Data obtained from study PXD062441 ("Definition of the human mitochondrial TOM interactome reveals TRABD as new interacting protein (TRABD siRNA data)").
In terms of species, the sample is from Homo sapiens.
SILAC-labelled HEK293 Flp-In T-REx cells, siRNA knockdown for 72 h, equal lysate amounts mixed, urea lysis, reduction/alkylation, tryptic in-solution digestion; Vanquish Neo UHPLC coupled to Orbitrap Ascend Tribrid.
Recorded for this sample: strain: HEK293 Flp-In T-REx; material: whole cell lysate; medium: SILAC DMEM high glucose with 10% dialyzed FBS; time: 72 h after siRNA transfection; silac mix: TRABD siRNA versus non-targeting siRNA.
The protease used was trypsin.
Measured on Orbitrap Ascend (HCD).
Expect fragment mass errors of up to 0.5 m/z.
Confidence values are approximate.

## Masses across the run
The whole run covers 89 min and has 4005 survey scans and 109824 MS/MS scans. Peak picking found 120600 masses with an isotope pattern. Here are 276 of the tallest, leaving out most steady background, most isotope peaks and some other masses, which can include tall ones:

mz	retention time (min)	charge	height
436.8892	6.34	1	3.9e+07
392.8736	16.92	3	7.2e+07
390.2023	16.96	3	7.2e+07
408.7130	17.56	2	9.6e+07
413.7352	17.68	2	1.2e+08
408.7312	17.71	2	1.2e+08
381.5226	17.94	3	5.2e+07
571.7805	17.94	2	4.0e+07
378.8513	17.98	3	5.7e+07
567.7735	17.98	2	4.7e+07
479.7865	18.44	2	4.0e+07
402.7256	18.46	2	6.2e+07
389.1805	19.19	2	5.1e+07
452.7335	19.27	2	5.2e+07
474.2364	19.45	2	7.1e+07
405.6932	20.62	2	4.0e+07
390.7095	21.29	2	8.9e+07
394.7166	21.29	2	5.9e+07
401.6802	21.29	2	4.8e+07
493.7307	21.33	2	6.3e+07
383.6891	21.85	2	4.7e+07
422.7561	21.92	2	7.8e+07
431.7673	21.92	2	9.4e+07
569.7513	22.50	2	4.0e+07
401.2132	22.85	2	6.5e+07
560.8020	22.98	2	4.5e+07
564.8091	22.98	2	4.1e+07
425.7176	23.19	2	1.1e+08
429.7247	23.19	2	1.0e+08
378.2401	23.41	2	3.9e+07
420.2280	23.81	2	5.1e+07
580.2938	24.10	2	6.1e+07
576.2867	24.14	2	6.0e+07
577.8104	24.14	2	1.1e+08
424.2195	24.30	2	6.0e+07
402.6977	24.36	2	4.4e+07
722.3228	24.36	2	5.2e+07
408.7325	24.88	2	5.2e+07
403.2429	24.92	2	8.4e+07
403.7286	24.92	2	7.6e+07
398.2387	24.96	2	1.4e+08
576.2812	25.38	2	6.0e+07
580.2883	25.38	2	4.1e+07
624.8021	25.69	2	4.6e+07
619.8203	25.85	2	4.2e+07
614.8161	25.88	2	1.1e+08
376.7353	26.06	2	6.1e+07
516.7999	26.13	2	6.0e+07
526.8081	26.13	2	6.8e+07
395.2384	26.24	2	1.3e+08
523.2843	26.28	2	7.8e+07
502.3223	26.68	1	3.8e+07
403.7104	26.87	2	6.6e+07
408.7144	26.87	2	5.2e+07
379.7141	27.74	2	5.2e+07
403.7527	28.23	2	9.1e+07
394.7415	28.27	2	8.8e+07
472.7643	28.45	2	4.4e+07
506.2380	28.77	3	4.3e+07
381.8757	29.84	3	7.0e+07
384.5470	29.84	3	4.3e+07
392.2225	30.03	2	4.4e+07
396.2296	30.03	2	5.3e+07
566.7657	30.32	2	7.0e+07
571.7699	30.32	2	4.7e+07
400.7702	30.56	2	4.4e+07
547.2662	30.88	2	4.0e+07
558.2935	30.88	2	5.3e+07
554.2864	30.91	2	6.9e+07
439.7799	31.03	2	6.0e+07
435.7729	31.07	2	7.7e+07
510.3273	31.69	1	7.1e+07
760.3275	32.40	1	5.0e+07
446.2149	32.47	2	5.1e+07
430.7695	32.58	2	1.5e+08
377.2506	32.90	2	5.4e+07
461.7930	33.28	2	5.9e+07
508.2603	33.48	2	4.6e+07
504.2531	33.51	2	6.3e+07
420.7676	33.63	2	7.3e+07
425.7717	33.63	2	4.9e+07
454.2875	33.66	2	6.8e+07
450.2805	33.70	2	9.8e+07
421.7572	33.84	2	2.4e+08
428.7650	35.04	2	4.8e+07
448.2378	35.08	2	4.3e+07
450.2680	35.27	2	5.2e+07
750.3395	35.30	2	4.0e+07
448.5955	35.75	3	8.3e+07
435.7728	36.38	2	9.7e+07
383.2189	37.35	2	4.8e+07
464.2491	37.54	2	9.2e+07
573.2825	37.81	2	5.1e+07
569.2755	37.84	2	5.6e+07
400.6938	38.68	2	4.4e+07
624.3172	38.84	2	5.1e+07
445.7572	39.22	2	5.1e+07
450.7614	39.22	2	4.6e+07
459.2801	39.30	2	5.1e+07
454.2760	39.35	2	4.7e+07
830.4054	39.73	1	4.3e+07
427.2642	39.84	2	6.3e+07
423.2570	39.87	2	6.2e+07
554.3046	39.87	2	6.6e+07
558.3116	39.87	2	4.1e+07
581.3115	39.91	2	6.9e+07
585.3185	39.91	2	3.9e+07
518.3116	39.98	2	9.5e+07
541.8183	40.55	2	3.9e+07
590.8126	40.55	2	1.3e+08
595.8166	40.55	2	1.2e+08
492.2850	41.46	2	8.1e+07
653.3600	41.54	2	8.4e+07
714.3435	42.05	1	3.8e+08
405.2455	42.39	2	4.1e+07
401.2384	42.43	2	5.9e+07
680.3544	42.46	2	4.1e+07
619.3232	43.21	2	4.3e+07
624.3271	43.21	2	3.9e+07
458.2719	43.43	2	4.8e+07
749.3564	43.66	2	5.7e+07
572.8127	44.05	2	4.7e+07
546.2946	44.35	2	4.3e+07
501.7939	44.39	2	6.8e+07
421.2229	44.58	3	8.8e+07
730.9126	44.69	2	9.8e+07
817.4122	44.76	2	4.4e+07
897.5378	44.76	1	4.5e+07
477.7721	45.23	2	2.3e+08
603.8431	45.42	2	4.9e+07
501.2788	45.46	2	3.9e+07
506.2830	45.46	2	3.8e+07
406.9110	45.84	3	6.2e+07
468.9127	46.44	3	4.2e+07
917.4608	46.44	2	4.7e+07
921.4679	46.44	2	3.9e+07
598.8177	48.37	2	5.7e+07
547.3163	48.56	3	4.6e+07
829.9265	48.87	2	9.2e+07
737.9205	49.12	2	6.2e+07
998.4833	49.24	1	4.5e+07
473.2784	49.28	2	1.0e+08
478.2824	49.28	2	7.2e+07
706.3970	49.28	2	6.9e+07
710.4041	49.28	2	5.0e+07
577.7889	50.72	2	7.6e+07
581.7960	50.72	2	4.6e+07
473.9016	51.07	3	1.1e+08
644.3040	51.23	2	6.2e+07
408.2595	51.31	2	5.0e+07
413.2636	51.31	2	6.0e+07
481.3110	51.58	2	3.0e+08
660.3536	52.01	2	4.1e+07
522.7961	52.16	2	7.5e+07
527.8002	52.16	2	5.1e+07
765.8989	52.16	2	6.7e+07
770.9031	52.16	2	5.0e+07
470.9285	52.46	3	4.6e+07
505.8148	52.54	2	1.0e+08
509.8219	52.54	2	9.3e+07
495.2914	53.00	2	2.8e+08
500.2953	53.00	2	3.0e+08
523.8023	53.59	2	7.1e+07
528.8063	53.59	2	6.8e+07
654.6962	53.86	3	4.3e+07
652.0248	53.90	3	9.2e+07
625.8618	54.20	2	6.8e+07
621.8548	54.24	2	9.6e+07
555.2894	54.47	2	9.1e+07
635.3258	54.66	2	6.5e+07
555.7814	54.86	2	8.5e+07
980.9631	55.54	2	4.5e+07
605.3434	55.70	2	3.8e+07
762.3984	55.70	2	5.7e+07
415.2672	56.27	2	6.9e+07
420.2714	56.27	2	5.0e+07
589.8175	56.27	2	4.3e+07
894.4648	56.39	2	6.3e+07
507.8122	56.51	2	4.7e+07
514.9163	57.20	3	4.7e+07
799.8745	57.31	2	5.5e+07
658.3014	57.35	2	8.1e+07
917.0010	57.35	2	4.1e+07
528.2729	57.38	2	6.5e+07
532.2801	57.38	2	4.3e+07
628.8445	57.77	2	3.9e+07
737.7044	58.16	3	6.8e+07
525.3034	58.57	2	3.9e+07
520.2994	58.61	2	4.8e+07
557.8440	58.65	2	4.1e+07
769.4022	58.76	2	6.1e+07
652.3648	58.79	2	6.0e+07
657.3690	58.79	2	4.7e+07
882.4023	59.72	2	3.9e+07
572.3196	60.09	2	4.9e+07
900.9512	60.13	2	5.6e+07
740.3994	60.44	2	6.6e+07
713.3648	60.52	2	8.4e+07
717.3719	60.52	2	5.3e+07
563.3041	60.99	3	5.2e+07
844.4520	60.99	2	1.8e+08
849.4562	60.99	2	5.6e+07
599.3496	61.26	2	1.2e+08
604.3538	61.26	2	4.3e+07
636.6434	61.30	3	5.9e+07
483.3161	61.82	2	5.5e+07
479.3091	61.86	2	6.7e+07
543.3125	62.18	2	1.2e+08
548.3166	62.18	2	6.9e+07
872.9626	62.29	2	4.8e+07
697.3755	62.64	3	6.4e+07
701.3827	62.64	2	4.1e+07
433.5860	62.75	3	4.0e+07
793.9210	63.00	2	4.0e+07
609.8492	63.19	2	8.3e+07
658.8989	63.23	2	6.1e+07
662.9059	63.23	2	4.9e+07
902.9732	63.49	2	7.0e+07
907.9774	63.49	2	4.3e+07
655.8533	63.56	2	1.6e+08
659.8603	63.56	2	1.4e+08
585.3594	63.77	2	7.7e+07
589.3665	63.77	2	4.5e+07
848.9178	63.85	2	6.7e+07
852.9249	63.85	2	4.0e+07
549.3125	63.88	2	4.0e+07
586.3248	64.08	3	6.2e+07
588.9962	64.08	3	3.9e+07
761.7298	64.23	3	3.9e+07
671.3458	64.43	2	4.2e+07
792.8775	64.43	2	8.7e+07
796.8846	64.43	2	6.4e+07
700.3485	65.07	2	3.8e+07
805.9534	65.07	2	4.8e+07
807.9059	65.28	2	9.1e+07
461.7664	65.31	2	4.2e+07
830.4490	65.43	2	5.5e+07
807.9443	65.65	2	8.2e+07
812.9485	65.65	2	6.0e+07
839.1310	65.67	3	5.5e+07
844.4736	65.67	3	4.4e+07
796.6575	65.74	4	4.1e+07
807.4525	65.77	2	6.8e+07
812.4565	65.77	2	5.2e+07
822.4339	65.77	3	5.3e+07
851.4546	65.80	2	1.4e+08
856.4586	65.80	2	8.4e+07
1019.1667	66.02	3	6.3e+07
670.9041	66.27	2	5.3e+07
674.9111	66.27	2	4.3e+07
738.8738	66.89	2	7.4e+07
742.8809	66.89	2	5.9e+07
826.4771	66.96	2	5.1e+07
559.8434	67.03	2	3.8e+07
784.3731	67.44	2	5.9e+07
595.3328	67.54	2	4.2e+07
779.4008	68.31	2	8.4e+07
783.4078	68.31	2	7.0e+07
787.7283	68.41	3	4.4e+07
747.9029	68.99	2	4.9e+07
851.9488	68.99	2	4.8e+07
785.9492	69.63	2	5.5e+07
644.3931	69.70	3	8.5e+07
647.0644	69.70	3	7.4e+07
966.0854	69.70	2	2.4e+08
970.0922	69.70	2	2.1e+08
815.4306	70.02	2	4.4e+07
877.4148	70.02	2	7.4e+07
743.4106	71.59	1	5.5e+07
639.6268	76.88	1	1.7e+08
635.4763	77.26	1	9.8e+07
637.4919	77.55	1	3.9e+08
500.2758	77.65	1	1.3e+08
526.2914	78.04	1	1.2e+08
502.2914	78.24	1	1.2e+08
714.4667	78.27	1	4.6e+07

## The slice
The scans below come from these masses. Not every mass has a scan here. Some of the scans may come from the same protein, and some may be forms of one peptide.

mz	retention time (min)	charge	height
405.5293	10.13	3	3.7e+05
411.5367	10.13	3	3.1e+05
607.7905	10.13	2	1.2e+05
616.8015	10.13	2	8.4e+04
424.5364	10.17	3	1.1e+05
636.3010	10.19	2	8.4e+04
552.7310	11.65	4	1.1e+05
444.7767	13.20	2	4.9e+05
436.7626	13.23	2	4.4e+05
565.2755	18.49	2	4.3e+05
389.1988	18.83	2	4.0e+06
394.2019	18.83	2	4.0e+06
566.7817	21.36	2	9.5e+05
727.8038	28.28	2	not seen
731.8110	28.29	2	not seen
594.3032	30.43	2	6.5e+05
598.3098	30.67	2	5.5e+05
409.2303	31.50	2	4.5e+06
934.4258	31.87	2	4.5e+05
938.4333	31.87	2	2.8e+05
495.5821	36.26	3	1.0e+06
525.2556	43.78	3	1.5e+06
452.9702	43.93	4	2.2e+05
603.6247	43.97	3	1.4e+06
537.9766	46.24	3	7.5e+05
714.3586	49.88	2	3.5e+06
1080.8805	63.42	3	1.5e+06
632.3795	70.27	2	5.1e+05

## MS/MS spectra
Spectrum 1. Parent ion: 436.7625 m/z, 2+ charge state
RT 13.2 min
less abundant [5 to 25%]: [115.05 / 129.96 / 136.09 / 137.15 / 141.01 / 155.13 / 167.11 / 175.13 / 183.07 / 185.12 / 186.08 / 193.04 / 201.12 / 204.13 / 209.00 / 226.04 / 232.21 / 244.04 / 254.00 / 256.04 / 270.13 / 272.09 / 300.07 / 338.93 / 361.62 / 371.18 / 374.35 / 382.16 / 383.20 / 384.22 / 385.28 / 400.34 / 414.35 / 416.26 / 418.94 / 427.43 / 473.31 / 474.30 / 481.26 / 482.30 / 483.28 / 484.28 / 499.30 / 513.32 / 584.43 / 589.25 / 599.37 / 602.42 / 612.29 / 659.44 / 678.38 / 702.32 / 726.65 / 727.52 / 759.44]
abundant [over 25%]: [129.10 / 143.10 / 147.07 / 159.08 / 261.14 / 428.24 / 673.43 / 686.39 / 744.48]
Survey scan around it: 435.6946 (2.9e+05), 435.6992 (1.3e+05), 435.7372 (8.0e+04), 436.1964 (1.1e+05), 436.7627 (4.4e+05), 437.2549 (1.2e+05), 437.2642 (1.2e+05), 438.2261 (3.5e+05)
Best candidate: KAAEVLNK [almost certain]
From: Heterogeneous nuclear ribonucleoprotein M (HNRNPM, P52272)
Peak annotations: y1-H2O at 129.10; y1 at 147.07; b2-NH3 at 183.07; y2-NH3 at 244.04; y2 at 261.14; y3 at 374.35; b4-NH3 at 383.20; b4 at 400.34; y4 at 473.31; b5-H2O at 481.26; b5-NH3 at 482.30; b5 at 499.30; y5 at 602.42; y6 at 673.43; y7 at 744.48

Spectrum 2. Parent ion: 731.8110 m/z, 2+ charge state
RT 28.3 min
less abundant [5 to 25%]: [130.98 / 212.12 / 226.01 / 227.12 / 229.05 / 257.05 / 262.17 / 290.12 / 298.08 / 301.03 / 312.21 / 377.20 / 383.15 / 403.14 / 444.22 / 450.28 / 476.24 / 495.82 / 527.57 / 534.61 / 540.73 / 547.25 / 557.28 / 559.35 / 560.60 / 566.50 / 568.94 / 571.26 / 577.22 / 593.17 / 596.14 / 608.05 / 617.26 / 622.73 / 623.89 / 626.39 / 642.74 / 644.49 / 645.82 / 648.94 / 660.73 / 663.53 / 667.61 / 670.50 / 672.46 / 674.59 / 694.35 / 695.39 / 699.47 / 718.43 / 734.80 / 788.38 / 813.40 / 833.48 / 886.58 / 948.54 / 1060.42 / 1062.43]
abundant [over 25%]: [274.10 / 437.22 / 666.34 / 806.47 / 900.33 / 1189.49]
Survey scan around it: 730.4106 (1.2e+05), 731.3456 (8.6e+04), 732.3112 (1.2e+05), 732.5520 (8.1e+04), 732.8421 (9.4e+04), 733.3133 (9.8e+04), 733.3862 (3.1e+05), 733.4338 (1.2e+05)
Best candidate: LC(cam)EC(cam)SFNDPNAK(+8) [almost certain]
From: Zinc finger RNA-binding protein (ZFR, Q96KR1)
Peak annotations: y2 at 226.01; b2 at 274.10; b3 at 403.14; y4 at 437.22; y6 at 666.34; y7 at 813.40; y8 at 900.33; y9 at 1060.42; y10 at 1189.49

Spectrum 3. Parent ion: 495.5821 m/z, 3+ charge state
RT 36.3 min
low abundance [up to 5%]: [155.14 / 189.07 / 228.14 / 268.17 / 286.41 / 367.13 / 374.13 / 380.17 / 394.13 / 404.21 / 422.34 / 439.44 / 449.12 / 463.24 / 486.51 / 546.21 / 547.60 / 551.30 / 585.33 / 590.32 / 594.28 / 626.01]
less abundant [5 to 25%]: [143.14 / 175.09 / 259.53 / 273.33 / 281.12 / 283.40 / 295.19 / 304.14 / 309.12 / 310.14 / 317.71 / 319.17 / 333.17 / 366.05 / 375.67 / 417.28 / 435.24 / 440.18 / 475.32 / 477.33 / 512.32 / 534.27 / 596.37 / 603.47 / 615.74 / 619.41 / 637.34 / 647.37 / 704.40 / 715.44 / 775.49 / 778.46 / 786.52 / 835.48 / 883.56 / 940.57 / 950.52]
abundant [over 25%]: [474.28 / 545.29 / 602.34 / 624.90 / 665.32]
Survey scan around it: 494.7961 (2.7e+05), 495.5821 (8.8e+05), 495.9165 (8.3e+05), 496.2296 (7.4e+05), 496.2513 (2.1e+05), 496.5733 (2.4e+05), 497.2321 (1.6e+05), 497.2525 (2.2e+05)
Best candidate: (cam)-MGPAMGPALGAGIER [less likely]; else MGPAM(cam)GPALGAGIER [less likely]; else M(cam)GPAMGPALGAGIER [less likely]
The doubt is over which residue is modified.
From: Heterogeneous nuclear ribonucleoprotein M (HNRNPM, P52272), if the peptide is right
Peak annotations for the leading candidate: y1 at 175.09; b1 at 189.07; b2-H2O at 228.14; y5++ or b5++ at 273.33; y2 at 304.14; y3 at 417.28; y4 at 474.28; y4 iso1 at 475.32; b5 or y5 at 545.29; y6 at 602.34; y6 iso1 at 603.47; y7 at 715.44; y8 at 786.52; y9 at 883.56; y10 or b10 at 940.57

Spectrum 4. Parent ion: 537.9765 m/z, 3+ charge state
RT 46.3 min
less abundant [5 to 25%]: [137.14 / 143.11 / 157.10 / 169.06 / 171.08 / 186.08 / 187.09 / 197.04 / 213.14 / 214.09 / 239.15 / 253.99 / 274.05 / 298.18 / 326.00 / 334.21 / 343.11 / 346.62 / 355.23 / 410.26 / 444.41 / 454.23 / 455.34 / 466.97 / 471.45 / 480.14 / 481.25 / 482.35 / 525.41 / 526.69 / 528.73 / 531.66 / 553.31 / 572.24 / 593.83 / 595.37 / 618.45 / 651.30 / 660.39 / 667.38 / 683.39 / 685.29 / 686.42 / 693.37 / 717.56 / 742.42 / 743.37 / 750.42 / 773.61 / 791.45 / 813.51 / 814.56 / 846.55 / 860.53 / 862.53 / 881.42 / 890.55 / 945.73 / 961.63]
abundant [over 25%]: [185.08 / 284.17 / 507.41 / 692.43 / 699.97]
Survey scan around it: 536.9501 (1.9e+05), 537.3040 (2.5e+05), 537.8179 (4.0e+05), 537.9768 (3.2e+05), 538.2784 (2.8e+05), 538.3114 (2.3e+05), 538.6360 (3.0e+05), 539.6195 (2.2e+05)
Best candidate: VNPDLQVEVK(+8)PSIR(+10) [almost certain]
From: Zinc finger RNA-binding protein (ZFR, Q96KR1)
Peak annotations: y1 at 185.08; b2-NH3 at 197.04; y2 at 298.18; y4 at 482.35; y10++ at 593.83; y5 at 618.45; y11++ at 651.30; b6 at 667.38; y12++ at 699.97; y6 at 717.56; y7 at 846.55; y8 at 945.73

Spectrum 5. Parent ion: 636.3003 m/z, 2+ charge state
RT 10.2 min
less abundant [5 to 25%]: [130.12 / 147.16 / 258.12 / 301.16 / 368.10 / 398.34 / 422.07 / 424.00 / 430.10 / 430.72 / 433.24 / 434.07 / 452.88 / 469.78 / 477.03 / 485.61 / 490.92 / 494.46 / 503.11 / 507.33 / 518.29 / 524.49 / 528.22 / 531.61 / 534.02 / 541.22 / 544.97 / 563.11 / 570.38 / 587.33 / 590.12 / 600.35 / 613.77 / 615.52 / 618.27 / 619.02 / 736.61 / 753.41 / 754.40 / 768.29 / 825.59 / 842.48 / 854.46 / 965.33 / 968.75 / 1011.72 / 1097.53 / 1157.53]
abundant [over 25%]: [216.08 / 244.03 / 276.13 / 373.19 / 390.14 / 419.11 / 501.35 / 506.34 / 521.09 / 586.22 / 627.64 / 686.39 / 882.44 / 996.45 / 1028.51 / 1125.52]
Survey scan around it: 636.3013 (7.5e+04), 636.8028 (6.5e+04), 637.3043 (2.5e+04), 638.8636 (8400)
Best candidate: (cam)-GEGERPAQNEK [highly likely]
From: Heterogeneous nuclear ribonucleoprotein M (HNRNPM, P52272)
Peak annotations: y1-NH3 at 130.12; y1 at 147.16; a2 at 216.08; b2 at 244.03; y2-H2O at 258.12; y2 at 276.13; b3 at 301.16; y3-NH3 at 373.19; y3 at 390.14; b4 at 430.10; y4 at 518.29; b5 at 586.22; b5 iso1 at 587.33; precursor-H2O++ at 627.64; y6 at 686.39; y7 at 842.48; a8 at 854.46; b8 at 882.44; b9 at 996.45; y9 at 1028.51; a10 at 1097.53; b10 at 1125.52; y10 at 1157.53

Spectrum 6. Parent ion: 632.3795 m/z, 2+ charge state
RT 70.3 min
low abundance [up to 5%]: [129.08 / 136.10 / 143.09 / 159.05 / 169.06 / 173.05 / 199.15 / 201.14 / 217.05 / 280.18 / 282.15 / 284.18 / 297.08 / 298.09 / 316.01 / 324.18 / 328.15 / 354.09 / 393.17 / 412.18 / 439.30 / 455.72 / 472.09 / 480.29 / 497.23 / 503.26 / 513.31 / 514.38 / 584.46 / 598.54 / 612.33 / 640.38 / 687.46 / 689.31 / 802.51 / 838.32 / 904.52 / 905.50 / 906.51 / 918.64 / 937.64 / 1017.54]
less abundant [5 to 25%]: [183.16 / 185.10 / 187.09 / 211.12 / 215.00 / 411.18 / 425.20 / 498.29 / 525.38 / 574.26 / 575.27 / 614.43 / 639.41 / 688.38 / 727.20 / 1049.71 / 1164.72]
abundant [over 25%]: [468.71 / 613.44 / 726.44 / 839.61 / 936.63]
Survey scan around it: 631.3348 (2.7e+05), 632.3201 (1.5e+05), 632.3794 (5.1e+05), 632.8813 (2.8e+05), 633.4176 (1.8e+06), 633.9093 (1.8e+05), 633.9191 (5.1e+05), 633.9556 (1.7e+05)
Best candidate: VDLPLIDSLIR(+10) [almost certain]
From: Protein SAAL1 (SAAL1, Q96ER3)
Peak annotations: y1 at 185.10; a2 at 187.09; b2 at 215.00; y2-H2O at 280.18; b3 at 328.15; y3 at 411.18; y3 iso1 at 412.18; b4 at 425.20; y8++ at 468.71; y4-H2O at 480.29; y4 at 498.29; y9++ at 525.38; y5 at 613.44; y5 iso1 at 614.43; y6 at 726.44; y7 at 839.61; y8-H2O at 918.64; y8 at 936.63; y8 iso1 at 937.64; y9 at 1049.71; y10 at 1164.72

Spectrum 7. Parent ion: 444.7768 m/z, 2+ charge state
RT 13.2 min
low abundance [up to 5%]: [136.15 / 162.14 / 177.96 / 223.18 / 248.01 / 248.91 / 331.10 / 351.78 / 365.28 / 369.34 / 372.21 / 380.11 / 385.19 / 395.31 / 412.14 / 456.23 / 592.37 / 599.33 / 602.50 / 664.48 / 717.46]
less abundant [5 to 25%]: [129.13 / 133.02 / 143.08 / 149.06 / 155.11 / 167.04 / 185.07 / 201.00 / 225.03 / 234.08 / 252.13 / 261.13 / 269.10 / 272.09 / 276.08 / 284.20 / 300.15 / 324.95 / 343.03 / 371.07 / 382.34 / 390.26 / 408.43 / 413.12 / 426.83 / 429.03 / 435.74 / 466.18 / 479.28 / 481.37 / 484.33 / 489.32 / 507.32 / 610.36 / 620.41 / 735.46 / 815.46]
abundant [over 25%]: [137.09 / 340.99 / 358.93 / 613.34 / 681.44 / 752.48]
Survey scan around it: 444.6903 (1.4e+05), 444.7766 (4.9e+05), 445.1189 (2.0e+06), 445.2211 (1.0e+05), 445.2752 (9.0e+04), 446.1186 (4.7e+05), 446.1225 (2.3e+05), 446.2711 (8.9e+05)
Best candidate: K(+8)AAEVLNK(+8) [almost certain]
From: Heterogeneous nuclear ribonucleoprotein M (HNRNPM, P52272)
Peak annotations: y1-H2O at 137.09; y1 at 155.11; y2-NH3 at 252.13; b3-H2O at 261.13; y2 at 269.10; y6++ at 340.99; b7-H2O++ at 358.93; y3-NH3 at 365.28; y3 at 382.34; b4-H2O at 390.26; precursor-H2O++ at 435.74; y4 at 481.37; b5-H2O at 489.32; b5 at 507.32; b6-H2O at 602.50; y5 at 610.36; b6 at 620.41; y6-NH3 at 664.48; y6 at 681.44; b7-NH3 at 717.46; y7-NH3 at 735.46; y7 at 752.48

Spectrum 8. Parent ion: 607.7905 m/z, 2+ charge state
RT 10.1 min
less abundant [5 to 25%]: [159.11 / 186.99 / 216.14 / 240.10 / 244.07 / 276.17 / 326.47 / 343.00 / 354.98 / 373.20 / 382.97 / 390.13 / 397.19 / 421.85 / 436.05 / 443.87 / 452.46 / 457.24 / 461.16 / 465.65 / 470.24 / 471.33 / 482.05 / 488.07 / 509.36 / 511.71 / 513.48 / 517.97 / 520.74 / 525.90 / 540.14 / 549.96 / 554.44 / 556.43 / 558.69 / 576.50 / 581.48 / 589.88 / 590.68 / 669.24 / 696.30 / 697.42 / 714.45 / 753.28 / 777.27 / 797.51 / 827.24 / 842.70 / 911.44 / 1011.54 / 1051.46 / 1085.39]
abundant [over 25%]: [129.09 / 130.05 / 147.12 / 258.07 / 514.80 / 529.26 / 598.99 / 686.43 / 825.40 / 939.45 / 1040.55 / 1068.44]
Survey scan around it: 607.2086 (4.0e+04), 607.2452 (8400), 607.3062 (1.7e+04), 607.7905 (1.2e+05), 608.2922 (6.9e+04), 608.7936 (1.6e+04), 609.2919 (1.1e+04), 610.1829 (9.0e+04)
Relative to scan 5, this peptide measures about 57.02 Da lighter. The peaks in common include scan 5's y1, y2, y3 and y6. Shifted by that mass: that scan's b2 to 186.99, b3 to 244.07, b4 to 373.20, b5 to 529.26, b8 to 825.40.
Best candidate: GEGERPAQNEK [almost certain]
From: Heterogeneous nuclear ribonucleoprotein M (HNRNPM, P52272)
Peak annotations: y1-H2O at 129.09; y1 at 147.12; a2 at 159.11; b2 at 186.99; a3 at 216.14; b3 at 244.07; y2 at 276.17; b4 at 373.20; y3 at 390.13; y7++ at 421.85; y9++ at 514.80; b5 at 529.26; precursor-H2O++ at 598.99; y6 at 686.43; b7 at 697.42; b8 at 825.40; a9 at 911.44; b9 at 939.45; y9-NH3 at 1011.54; b10-NH3 at 1051.46; b10 at 1068.44

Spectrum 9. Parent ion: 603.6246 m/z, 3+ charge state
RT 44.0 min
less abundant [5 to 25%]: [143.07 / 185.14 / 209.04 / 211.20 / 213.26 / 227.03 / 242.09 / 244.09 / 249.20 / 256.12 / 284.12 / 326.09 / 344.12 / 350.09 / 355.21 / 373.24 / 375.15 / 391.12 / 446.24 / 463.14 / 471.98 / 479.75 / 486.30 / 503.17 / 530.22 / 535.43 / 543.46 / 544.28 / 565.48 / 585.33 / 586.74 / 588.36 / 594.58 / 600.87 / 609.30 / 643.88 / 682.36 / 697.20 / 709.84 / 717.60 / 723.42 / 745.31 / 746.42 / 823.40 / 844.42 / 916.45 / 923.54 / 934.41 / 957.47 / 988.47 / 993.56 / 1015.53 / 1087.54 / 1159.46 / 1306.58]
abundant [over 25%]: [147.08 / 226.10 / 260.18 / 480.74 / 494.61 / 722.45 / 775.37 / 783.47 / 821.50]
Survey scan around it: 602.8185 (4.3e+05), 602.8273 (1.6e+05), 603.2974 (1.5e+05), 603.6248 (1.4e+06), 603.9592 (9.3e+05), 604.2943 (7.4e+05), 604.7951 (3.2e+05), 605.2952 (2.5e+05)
Best candidate: DKFNEC(cam)GHVLYADIK [almost certain]
From: Heterogeneous nuclear ribonucleoprotein M (HNRNPM, P52272)
Peak annotations: y1 at 147.08; b2-H2O at 226.10; b2 at 244.09; y2 at 260.18; b3-H2O at 373.24; y3 at 375.15; b3 at 391.12; y4 at 446.24; y8++ at 479.75; b8++ at 494.61; b9-H2O++ at 535.43; b9++ at 544.28; y14+++ at 565.48; y10++ at 588.36; b10++ at 600.87; y5 at 609.30; b11++ at 682.36; y12++ at 709.84; y6 at 722.45; y6 iso1 at 723.42; b13++ at 775.37; y13++ at 783.47; y7 at 821.50; b8 at 988.47; y9 at 1015.53; b9 at 1087.54

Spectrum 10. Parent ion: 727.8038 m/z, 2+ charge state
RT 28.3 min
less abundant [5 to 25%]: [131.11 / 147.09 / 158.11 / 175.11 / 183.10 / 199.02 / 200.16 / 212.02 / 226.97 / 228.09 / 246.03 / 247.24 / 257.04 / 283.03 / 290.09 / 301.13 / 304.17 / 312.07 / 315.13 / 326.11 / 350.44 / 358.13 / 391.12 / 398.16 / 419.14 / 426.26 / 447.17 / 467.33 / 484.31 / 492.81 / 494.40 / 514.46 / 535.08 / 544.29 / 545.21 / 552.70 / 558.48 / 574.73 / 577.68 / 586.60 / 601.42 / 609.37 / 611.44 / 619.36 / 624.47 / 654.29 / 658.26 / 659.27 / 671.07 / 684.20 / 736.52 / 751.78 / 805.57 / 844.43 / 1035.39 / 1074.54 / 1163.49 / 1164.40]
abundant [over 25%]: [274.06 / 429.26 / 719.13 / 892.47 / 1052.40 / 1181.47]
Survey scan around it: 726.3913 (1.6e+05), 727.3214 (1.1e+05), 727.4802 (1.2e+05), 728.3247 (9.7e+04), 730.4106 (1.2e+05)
Against scan 2, this peptide measures about 8.01 Da lighter. Shared peaks include scan 2's b2. Shifted by that mass: scan 2's y4 to 429.26, y6 to 658.26, y7 to 805.57, y8 to 892.47, y9 to 1052.40.
Best candidate: LC(cam)EC(cam)SFNDPNAK [almost certain]
From: Zinc finger RNA-binding protein (ZFR, Q96KR1)
Peak annotations: y1 at 147.09; a2 at 246.03; b2 at 274.06; y3-NH3 at 315.13; y4 at 429.26; y5 at 544.29; y6 at 658.26; y6 iso1 at 659.27; precursor-H2O++ at 719.13; y7 at 805.57; y8 at 892.47; y9-NH3 at 1035.39; y9 at 1052.40; y10-H2O at 1163.49; y10 at 1181.47

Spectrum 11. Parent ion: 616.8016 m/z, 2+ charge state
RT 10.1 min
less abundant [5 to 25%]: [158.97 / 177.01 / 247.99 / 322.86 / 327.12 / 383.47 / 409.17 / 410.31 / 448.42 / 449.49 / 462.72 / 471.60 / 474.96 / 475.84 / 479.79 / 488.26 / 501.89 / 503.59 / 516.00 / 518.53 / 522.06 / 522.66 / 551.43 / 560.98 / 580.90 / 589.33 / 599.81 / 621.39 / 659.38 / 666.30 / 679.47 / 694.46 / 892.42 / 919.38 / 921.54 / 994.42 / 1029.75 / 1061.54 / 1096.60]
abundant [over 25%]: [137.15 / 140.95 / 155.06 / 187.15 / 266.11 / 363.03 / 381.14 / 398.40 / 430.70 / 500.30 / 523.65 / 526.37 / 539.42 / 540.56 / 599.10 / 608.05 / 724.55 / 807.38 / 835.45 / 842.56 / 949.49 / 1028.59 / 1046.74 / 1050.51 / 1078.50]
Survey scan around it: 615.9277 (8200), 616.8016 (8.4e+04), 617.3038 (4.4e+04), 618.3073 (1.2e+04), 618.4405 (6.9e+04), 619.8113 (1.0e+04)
Best candidate: GEGER(+10)PAQNEK(+8) [almost certain]
From: Heterogeneous nuclear ribonucleoprotein M (HNRNPM, P52272)
Peak annotations: y1-H2O at 137.15; y1 at 155.06; a2 at 158.97; b2 at 187.15; y3 at 398.40; y4 at 526.37; b5 at 539.42; precursor-H2O++ at 608.05; y6 at 694.46; b8 at 835.45; y7-H2O at 842.56; b9 at 949.49; y9-H2O at 1028.59; y9-H2O iso1 at 1029.75; y9 at 1046.74; b10-NH3 at 1061.54; b10 at 1078.50

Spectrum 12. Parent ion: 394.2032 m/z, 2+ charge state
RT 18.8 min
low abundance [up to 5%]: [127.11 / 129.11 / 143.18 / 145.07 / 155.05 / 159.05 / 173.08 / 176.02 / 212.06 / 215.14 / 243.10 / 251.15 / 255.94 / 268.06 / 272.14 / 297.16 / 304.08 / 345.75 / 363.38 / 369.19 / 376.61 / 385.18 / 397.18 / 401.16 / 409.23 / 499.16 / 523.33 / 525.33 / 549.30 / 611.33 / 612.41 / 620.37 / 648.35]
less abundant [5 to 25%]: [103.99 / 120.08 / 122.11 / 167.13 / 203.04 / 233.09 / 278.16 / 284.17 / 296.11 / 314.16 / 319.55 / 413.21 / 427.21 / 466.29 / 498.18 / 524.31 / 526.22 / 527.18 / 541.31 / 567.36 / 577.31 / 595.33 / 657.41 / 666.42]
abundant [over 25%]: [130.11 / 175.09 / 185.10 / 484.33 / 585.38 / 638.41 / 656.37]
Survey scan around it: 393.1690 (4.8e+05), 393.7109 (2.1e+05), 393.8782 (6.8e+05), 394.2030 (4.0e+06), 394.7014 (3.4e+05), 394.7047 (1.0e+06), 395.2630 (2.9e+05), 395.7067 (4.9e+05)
Best candidate: MATGLER(+10) [almost certain]
From: Heterogeneous nuclear ribonucleoprotein M (HNRNPM, P52272)
Peak annotations: y1-H2O at 167.13; a2 at 175.09; y1 or b2-H2O at 185.10; b2 at 203.04; y5-H2O++ at 284.17; y2-H2O at 296.11; b3 at 304.08; y2 at 314.16; y3-H2O at 409.23; y3 at 427.21; y4-H2O at 466.29; y4 at 484.33; y5-H2O at 567.36; y5 at 585.38; y6-H2O at 638.41; y6 at 656.37; y6 iso1 at 657.41

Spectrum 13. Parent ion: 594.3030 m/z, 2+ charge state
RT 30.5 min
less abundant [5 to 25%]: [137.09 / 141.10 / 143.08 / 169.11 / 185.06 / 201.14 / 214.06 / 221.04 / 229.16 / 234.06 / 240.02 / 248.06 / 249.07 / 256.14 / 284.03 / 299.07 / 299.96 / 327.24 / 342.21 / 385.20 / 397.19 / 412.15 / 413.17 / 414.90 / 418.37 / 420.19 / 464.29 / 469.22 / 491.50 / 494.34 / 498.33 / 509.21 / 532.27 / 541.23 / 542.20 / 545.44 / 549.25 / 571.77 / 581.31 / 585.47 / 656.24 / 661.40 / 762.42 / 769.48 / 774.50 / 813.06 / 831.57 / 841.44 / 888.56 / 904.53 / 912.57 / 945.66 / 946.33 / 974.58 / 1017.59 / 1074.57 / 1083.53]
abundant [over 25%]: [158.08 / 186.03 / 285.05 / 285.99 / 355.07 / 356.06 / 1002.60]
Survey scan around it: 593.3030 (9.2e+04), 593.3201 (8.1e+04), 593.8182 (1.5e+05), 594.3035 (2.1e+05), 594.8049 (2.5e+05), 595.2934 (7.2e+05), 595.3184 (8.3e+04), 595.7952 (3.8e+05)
Best candidate: NAGGGGLENALSK [almost certain]
From: Immunity-related GTPase family Q protein (IRGQ, Q8WZA9)
Peak annotations: a2 at 158.08; b2-NH3 at 169.11; b2 at 186.03; y2 at 234.06; b6-NH3 at 397.19; y4 at 418.37; b7-H2O at 509.21; y5 at 532.27; precursor-H2O++ at 585.47; b8 at 656.24; y6 at 661.40; y7 at 774.50; y8 at 831.57; b10 at 841.44; y9 at 888.56; y10 at 945.66; y11 at 1002.60

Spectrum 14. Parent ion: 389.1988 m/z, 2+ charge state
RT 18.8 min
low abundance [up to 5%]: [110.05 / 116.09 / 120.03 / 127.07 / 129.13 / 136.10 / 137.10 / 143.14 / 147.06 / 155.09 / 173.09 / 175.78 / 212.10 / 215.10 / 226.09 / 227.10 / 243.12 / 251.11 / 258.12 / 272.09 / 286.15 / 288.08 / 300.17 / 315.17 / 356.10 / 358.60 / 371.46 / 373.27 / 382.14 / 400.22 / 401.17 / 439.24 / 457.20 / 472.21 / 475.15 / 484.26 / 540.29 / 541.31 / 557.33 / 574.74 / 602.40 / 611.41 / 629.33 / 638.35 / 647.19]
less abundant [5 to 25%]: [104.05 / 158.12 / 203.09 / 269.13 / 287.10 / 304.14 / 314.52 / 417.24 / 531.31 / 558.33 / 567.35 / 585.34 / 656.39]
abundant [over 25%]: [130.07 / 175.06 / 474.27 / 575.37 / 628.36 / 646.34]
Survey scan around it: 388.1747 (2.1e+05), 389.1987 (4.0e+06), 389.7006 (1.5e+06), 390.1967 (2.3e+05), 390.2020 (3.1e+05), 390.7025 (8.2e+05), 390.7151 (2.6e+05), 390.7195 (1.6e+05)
Against scan 12, the neutral mass is about 10.01 Da lighter. Shared peaks include scan 12's b2. Shifted by that mass: that scan's y3 to 417.24, y4 to 474.27, y5 to 575.37, y6 to 646.34.
Best candidate: MATGLER [almost certain]
From: Heterogeneous nuclear ribonucleoprotein M (HNRNPM, P52272)
Peak annotations: y1-NH3 at 158.12; a2 or y1 at 175.06; b2 at 203.09; y3-NH3 at 400.22; y3 at 417.24; y4 at 474.27; y4 iso1 at 475.15; y5-H2O at 557.33; y5-NH3 at 558.33; y5 at 575.37; b6-H2O at 585.34; y6-H2O at 628.36; y6 at 646.34; y6 iso1 at 647.19

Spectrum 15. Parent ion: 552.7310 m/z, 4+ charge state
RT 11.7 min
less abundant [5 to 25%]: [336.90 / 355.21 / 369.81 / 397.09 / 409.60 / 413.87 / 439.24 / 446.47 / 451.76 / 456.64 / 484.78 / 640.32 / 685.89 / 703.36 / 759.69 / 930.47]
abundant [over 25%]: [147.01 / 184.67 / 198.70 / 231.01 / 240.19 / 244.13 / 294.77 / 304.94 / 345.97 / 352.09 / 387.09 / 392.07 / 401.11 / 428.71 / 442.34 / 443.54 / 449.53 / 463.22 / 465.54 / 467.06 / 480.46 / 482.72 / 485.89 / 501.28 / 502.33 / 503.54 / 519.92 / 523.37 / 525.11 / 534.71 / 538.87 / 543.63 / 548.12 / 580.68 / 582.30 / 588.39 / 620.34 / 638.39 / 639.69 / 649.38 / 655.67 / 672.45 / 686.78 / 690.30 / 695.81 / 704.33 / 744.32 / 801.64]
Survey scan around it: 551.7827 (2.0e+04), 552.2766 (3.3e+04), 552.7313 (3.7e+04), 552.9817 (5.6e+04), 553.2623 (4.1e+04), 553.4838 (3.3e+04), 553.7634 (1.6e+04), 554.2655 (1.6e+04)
Best candidate: TDGEGEDPEC(cam)LGEGKM(ox)ENPK [highly likely]
From: Immunity-related GTPase family Q protein (IRGQ, Q8WZA9)
Peak annotations: y1 at 147.01; y2 at 244.13; y11++ at 639.69; b7 or y12++ at 704.33; b9 or y8-H2O at 930.47

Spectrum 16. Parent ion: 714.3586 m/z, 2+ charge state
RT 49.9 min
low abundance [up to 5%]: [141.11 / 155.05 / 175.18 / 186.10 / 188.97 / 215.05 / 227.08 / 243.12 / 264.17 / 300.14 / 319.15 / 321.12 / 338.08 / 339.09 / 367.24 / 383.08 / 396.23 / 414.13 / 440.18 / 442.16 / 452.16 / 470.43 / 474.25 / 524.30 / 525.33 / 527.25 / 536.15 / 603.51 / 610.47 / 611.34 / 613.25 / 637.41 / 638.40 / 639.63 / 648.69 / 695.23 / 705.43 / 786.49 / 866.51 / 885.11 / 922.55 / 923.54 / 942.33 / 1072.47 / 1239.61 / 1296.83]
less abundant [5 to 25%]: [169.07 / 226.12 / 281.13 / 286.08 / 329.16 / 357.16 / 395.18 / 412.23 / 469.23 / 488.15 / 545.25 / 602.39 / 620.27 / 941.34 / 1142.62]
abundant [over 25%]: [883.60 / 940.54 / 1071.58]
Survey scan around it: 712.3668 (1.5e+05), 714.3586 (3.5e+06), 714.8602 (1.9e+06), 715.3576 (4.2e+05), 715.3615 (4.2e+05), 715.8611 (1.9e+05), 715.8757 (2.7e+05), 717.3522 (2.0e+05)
Best candidate: MGPAMGPALGAGIER [almost certain]
From: Heterogeneous nuclear ribonucleoprotein M (HNRNPM, P52272)
Peak annotations: y1 at 175.18; b3 at 286.08; a4 at 329.16; b4 at 357.16; y4 at 474.25; b5 at 488.15; y6 at 602.39; y6 iso1 at 603.51; y13++ at 620.27; precursor-H2O++ at 705.43; y8 at 786.49; y9 at 883.60; y10-H2O at 922.55; y10 at 940.54; y11 at 1071.58; y11 iso1 at 1072.47; y12 at 1142.62; y13 at 1239.61

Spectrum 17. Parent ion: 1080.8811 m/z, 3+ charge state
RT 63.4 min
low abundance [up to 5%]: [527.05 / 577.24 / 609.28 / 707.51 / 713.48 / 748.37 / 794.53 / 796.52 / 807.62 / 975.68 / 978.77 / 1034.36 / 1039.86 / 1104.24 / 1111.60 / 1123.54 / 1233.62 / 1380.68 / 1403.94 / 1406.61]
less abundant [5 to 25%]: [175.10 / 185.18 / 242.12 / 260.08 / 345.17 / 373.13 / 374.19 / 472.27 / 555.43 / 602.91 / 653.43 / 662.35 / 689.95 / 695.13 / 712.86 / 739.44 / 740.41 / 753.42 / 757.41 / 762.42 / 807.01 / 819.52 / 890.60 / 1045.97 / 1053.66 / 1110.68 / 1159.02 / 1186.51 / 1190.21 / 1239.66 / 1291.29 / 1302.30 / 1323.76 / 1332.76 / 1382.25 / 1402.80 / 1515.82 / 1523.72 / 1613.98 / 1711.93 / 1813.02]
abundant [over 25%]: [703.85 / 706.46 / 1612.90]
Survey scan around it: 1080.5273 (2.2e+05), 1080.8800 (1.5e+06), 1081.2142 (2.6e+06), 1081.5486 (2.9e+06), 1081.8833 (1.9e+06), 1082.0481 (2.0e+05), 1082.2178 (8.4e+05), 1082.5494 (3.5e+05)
Best candidate: TTGIVM(cam)DSGDGVTHTVPIYEGYALPHAILR [about even]; else TTGIVMD(cam)SGDGVTHTVPIYEGYALPHAILR [less likely]
The doubt is over which residue is modified.
From: Actin, cytoplasmic 2 (ACTG1, P63261) (or a close relative), if the peptide is right
Peak annotations for the leading candidate: b2-H2O at 185.18; b3-H2O at 242.12; b3 at 260.08; b4 at 373.13; y5 at 609.28; y6 at 706.46; y6 iso1 at 707.51; b7-H2O at 757.41; y14++ at 807.01; y7 at 819.52; y8 at 890.60; y17++ at 975.68; b10 at 1034.36; y9 at 1053.66; y20++ at 1104.24; y10 at 1110.68; y10 iso1 at 1111.60; y22++ at 1190.21; y23++ at 1233.62; y11 at 1239.66; y24++ at 1291.29; y12 at 1402.80; y12 iso1 at 1403.94; y13 at 1515.82; y14 at 1612.90; y14 iso1 at 1613.98; y15 at 1711.93; y16 at 1813.02

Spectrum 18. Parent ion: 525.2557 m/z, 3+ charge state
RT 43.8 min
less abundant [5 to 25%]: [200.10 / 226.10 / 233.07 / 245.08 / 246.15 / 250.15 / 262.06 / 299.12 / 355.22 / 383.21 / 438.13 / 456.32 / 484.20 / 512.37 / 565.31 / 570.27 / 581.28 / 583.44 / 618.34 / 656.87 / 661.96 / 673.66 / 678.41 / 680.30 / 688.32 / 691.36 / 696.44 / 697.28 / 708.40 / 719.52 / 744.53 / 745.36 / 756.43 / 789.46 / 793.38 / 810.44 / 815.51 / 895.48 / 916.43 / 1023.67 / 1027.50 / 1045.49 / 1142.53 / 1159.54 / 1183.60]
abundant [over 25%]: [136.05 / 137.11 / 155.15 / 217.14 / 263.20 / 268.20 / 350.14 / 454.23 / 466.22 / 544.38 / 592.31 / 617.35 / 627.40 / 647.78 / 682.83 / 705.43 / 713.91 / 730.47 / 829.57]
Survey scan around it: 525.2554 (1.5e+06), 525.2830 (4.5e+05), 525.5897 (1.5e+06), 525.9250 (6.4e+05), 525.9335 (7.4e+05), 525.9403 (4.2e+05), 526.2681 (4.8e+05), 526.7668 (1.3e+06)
Best candidate: FNEC(cam)GHVLYADIK(+8) [almost certain]
From: Heterogeneous nuclear ribonucleoprotein M (HNRNPM, P52272)
Peak annotations: Y immonium at 136.05; y1-H2O at 137.11; y1 at 155.15; b2-NH3 at 245.08; b2 at 262.06; y2 at 268.20; y3 at 383.21; y4 at 454.23; y9++ at 512.37; y10-H2O++ at 583.44; y10++ at 592.31; y5 at 617.35; y5 iso1 at 618.34; y11++ at 656.87; y12++ at 713.91; y6 at 730.47; b6 at 745.36; y7 at 829.57; y9 at 1023.67; y10 at 1183.60

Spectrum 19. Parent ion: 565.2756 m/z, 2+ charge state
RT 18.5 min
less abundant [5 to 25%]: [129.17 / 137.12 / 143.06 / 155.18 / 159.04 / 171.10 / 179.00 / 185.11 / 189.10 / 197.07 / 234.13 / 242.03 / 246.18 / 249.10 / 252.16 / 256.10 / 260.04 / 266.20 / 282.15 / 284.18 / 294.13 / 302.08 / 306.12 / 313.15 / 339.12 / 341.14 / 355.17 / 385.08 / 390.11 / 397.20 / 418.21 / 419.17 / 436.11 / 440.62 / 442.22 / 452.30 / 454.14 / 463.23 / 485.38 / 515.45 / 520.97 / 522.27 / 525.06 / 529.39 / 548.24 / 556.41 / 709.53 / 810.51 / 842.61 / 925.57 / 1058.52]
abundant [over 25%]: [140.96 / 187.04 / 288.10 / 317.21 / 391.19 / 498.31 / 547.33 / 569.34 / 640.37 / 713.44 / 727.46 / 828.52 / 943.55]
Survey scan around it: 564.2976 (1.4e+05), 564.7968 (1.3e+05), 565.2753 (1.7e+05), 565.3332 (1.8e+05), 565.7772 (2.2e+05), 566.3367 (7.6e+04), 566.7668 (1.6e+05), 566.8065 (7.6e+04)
Best candidate: ADDTSAATIEK(+8) [almost certain]
From: WW domain-binding protein 11 (WBP11, Q9Y2W2)
Peak annotations: y1-H2O at 137.12; y1 at 155.18; a2 at 159.04; b2 at 187.04; y2-H2O at 266.20; y2 at 284.18; b3 at 302.08; b4-H2O at 385.08; y3 at 397.20; y4 at 498.31; precursor-H2O++ at 556.41; y5 at 569.34; y6 at 640.37; y7 at 727.46; y8 at 828.52; y9 at 943.55; y10 at 1058.52

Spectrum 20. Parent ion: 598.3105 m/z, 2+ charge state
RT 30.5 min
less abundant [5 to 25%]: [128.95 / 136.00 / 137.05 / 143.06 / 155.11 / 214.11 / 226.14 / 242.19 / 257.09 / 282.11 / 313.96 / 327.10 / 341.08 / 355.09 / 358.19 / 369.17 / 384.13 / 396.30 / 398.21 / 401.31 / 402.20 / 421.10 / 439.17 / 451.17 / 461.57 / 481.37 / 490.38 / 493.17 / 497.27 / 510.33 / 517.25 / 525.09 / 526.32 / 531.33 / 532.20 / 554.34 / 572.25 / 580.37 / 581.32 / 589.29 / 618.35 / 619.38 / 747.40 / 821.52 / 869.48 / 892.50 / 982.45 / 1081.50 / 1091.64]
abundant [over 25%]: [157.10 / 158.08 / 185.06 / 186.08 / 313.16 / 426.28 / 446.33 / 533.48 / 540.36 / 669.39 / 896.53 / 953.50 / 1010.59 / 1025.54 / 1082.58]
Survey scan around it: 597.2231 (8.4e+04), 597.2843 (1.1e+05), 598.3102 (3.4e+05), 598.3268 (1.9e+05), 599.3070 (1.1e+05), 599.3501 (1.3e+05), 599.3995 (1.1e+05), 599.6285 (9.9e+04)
Against scan 13, this peptide measures about 8.02 Da heavier. Shared peaks include scan 13's b2. Moved by the same mass: scan 13's y2 to 242.19, y4 to 426.28, y5 to 540.36, y6 to 669.39, y9 to 896.53.
Best candidate: NAGGGGLENALSK(+8) [almost certain]
From: Immunity-related GTPase family Q protein (IRGQ, Q8WZA9)
Peak annotations: y1-H2O at 137.05; y1 at 155.11; a2 at 158.08; b2 at 186.08; b3-NH3 at 226.14; y2 at 242.19; b4-H2O at 282.11; y4 at 426.28; b7-NH3 at 510.33; y5 at 540.36; precursor-H2O++ at 589.29; y6 at 669.39; y9 at 896.53; y10 at 953.50; y11 at 1010.59; y12 at 1081.50

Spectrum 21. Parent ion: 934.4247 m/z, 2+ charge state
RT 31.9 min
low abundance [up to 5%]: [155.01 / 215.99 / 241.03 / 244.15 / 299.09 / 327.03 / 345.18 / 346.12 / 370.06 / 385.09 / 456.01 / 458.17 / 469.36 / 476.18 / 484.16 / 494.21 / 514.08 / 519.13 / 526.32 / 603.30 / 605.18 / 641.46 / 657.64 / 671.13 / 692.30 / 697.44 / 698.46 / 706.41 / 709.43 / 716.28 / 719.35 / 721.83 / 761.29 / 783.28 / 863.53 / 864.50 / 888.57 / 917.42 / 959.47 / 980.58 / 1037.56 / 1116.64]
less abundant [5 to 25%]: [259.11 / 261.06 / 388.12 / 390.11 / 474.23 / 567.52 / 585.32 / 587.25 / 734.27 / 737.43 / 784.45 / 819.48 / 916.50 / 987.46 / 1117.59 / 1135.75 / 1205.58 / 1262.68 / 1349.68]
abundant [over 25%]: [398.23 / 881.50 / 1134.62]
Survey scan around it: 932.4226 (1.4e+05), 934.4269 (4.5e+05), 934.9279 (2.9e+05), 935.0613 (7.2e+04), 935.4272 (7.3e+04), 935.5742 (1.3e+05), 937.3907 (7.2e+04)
Best candidate: MEEESGAPGVPSGNGAPGPK [almost certain]
From: Heterogeneous nuclear ribonucleoprotein M (HNRNPM, P52272)
Peak annotations: y2 at 244.15; b2 at 261.06; b3 at 390.11; y4 at 398.23; y5 at 469.36; b4 at 519.13; y6 at 526.32; y14++ at 603.30; y8 at 697.44; b7-H2O at 716.28; b7 at 734.27; y9 at 784.45; y10-H2O at 863.53; y10-NH3 at 864.50; y10 at 881.50; a10 at 959.47; y11 at 980.58; b10 at 987.46; y12 at 1037.56; y13-H2O at 1116.64; y13-NH3 at 1117.59; y13 at 1134.62; y13 iso1 at 1135.75; y14 at 1205.58; y15 at 1262.68; y16 at 1349.68

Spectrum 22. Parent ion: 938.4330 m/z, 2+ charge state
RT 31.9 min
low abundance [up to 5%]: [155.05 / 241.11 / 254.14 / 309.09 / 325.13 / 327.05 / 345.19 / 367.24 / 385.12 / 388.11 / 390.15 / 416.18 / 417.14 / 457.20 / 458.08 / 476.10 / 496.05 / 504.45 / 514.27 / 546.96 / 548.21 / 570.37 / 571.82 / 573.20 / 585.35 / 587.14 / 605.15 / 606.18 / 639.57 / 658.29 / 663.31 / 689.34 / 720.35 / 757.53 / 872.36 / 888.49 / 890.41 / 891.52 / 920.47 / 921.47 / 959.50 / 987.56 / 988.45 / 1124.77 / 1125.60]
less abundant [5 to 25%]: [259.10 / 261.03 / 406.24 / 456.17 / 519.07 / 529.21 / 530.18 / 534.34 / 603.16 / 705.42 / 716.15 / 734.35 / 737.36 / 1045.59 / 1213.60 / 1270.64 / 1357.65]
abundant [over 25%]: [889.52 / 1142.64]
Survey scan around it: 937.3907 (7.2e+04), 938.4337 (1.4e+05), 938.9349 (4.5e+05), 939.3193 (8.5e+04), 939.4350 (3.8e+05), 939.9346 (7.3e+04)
Compared with scan 21, this peptide measures about 8.02 Da heavier. The peaks in common include that scan's b2, b3, b4, b7 and b10. Shifted by that mass: that scan's y4 to 406.24, y6 to 534.34, y8 to 705.42, y10 to 889.52, y12 to 1045.59.
Best candidate: MEEESGAPGVPSGNGAPGPK(+8) [almost certain]
From: Heterogeneous nuclear ribonucleoprotein M (HNRNPM, P52272)
Peak annotations: y1 at 155.05; b2 at 261.03; y3 at 309.09; b3 at 390.15; y4 at 406.24; b4 at 519.07; y6 at 534.34; y13++ at 571.82; b5 at 606.18; b6 at 663.31; y8 at 705.42; b7 at 734.35; b9 at 888.49; y10 at 889.52; y10 iso1 at 890.41; b10 at 987.56; y12 at 1045.59; y13-NH3 at 1125.60; y13 at 1142.64; y14 at 1213.60; y15 at 1270.64; y16 at 1357.65

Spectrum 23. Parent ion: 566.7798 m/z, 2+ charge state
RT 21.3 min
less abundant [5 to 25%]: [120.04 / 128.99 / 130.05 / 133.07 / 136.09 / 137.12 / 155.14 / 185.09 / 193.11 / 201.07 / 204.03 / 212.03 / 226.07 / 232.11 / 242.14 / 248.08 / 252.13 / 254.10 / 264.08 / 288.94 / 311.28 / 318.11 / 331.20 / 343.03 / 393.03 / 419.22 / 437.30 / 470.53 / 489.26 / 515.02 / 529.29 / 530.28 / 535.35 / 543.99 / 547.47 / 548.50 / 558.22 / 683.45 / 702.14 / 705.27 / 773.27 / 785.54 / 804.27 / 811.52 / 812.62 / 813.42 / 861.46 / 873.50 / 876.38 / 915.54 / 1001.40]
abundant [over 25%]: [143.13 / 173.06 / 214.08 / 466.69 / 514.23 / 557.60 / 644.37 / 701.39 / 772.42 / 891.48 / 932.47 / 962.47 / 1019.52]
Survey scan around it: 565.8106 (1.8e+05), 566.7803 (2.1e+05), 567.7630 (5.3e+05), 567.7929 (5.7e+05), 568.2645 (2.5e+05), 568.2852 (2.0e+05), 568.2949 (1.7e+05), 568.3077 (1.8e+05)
Best candidate: ISC(cam)AGPQTYK(+8) [almost certain]
From: Zinc finger RNA-binding protein (ZFR, Q96KR1)
Peak annotations: Y immonium at 136.09; y1-H2O at 137.12; y1 at 155.14; a2 at 173.06; b2 at 201.07; y2 at 318.11; y3 at 419.22; y8++ at 466.69; b5 at 489.26; y4-H2O at 529.29; precursor-H2O++ at 557.60; y5 at 644.37; y6 at 701.39; y7 at 772.42; y7 iso1 at 773.27; y8 at 932.47; y9 at 1019.52

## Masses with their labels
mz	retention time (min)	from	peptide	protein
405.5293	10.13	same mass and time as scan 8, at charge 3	GEGERPAQNEK	HNRNPM
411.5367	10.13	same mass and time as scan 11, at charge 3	GEGER(+10)PAQNEK(+8)	HNRNPM
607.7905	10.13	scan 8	GEGERPAQNEK	HNRNPM
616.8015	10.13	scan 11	GEGER(+10)PAQNEK(+8)	HNRNPM
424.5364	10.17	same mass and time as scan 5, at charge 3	(cam)-GEGERPAQNEK	HNRNPM
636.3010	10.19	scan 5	(cam)-GEGERPAQNEK	HNRNPM
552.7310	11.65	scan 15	TDGEGEDPEC(cam)LGEGKM(ox)ENPK	IRGQ
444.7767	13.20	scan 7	K(+8)AAEVLNK(+8)	HNRNPM
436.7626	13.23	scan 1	KAAEVLNK	HNRNPM
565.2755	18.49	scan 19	ADDTSAATIEK(+8)	WBP11
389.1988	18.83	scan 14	MATGLER	HNRNPM
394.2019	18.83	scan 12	MATGLER(+10)	HNRNPM
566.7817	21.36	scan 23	ISC(cam)AGPQTYK(+8)	ZFR
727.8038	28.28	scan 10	LC(cam)EC(cam)SFNDPNAK	ZFR
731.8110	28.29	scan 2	LC(cam)EC(cam)SFNDPNAK(+8)	ZFR
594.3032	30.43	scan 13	NAGGGGLENALSK	IRGQ
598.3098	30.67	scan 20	NAGGGGLENALSK(+8)	IRGQ
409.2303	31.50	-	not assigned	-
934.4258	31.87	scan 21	MEEESGAPGVPSGNGAPGPK	HNRNPM
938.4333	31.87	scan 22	MEEESGAPGVPSGNGAPGPK(+8)	HNRNPM
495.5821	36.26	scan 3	(cam)-MGPAMGPALGAGIER (only a guess)	HNRNPM, if the peptide is right
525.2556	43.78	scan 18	FNEC(cam)GHVLYADIK(+8)	HNRNPM
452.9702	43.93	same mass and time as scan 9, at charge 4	DKFNEC(cam)GHVLYADIK	HNRNPM
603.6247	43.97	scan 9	DKFNEC(cam)GHVLYADIK	HNRNPM
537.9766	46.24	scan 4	VNPDLQVEVK(+8)PSIR(+10)	ZFR
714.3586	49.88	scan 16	MGPAMGPALGAGIER	HNRNPM
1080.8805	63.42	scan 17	TTGIVM(cam)DSGDGVTHTVPIYEGYALPHAILR (uncertain)	ACTG1 (or a close relative), if the peptide is right
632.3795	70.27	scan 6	VDLPLIDSLIR(+10)	SAAL1

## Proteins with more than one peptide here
- Scans 1, 5, 7, 8, 9, 11, 12, 14, 16, 18, 21 and 22: 7 peptides of Heterogeneous nuclear ribonucleoprotein M (HNRNPM, P52272). These scans cover residues 18-48, 127-134, 551-557, 592-606 and 671-685 of its 730 residues. Scan 3 may belong here too.
- Scans 2, 4, 10 and 23: 3 peptides of Zinc finger RNA-binding protein (ZFR, Q96KR1). These scans cover residues 338-347, 586-597 and 614-627 of its 1074 residues.
- Scans 13, 15 and 20: 2 peptides of Immunity-related GTPase family Q protein (IRGQ, Q8WZA9). These scans cover residues 331-350 and 356-368 of its 623 residues.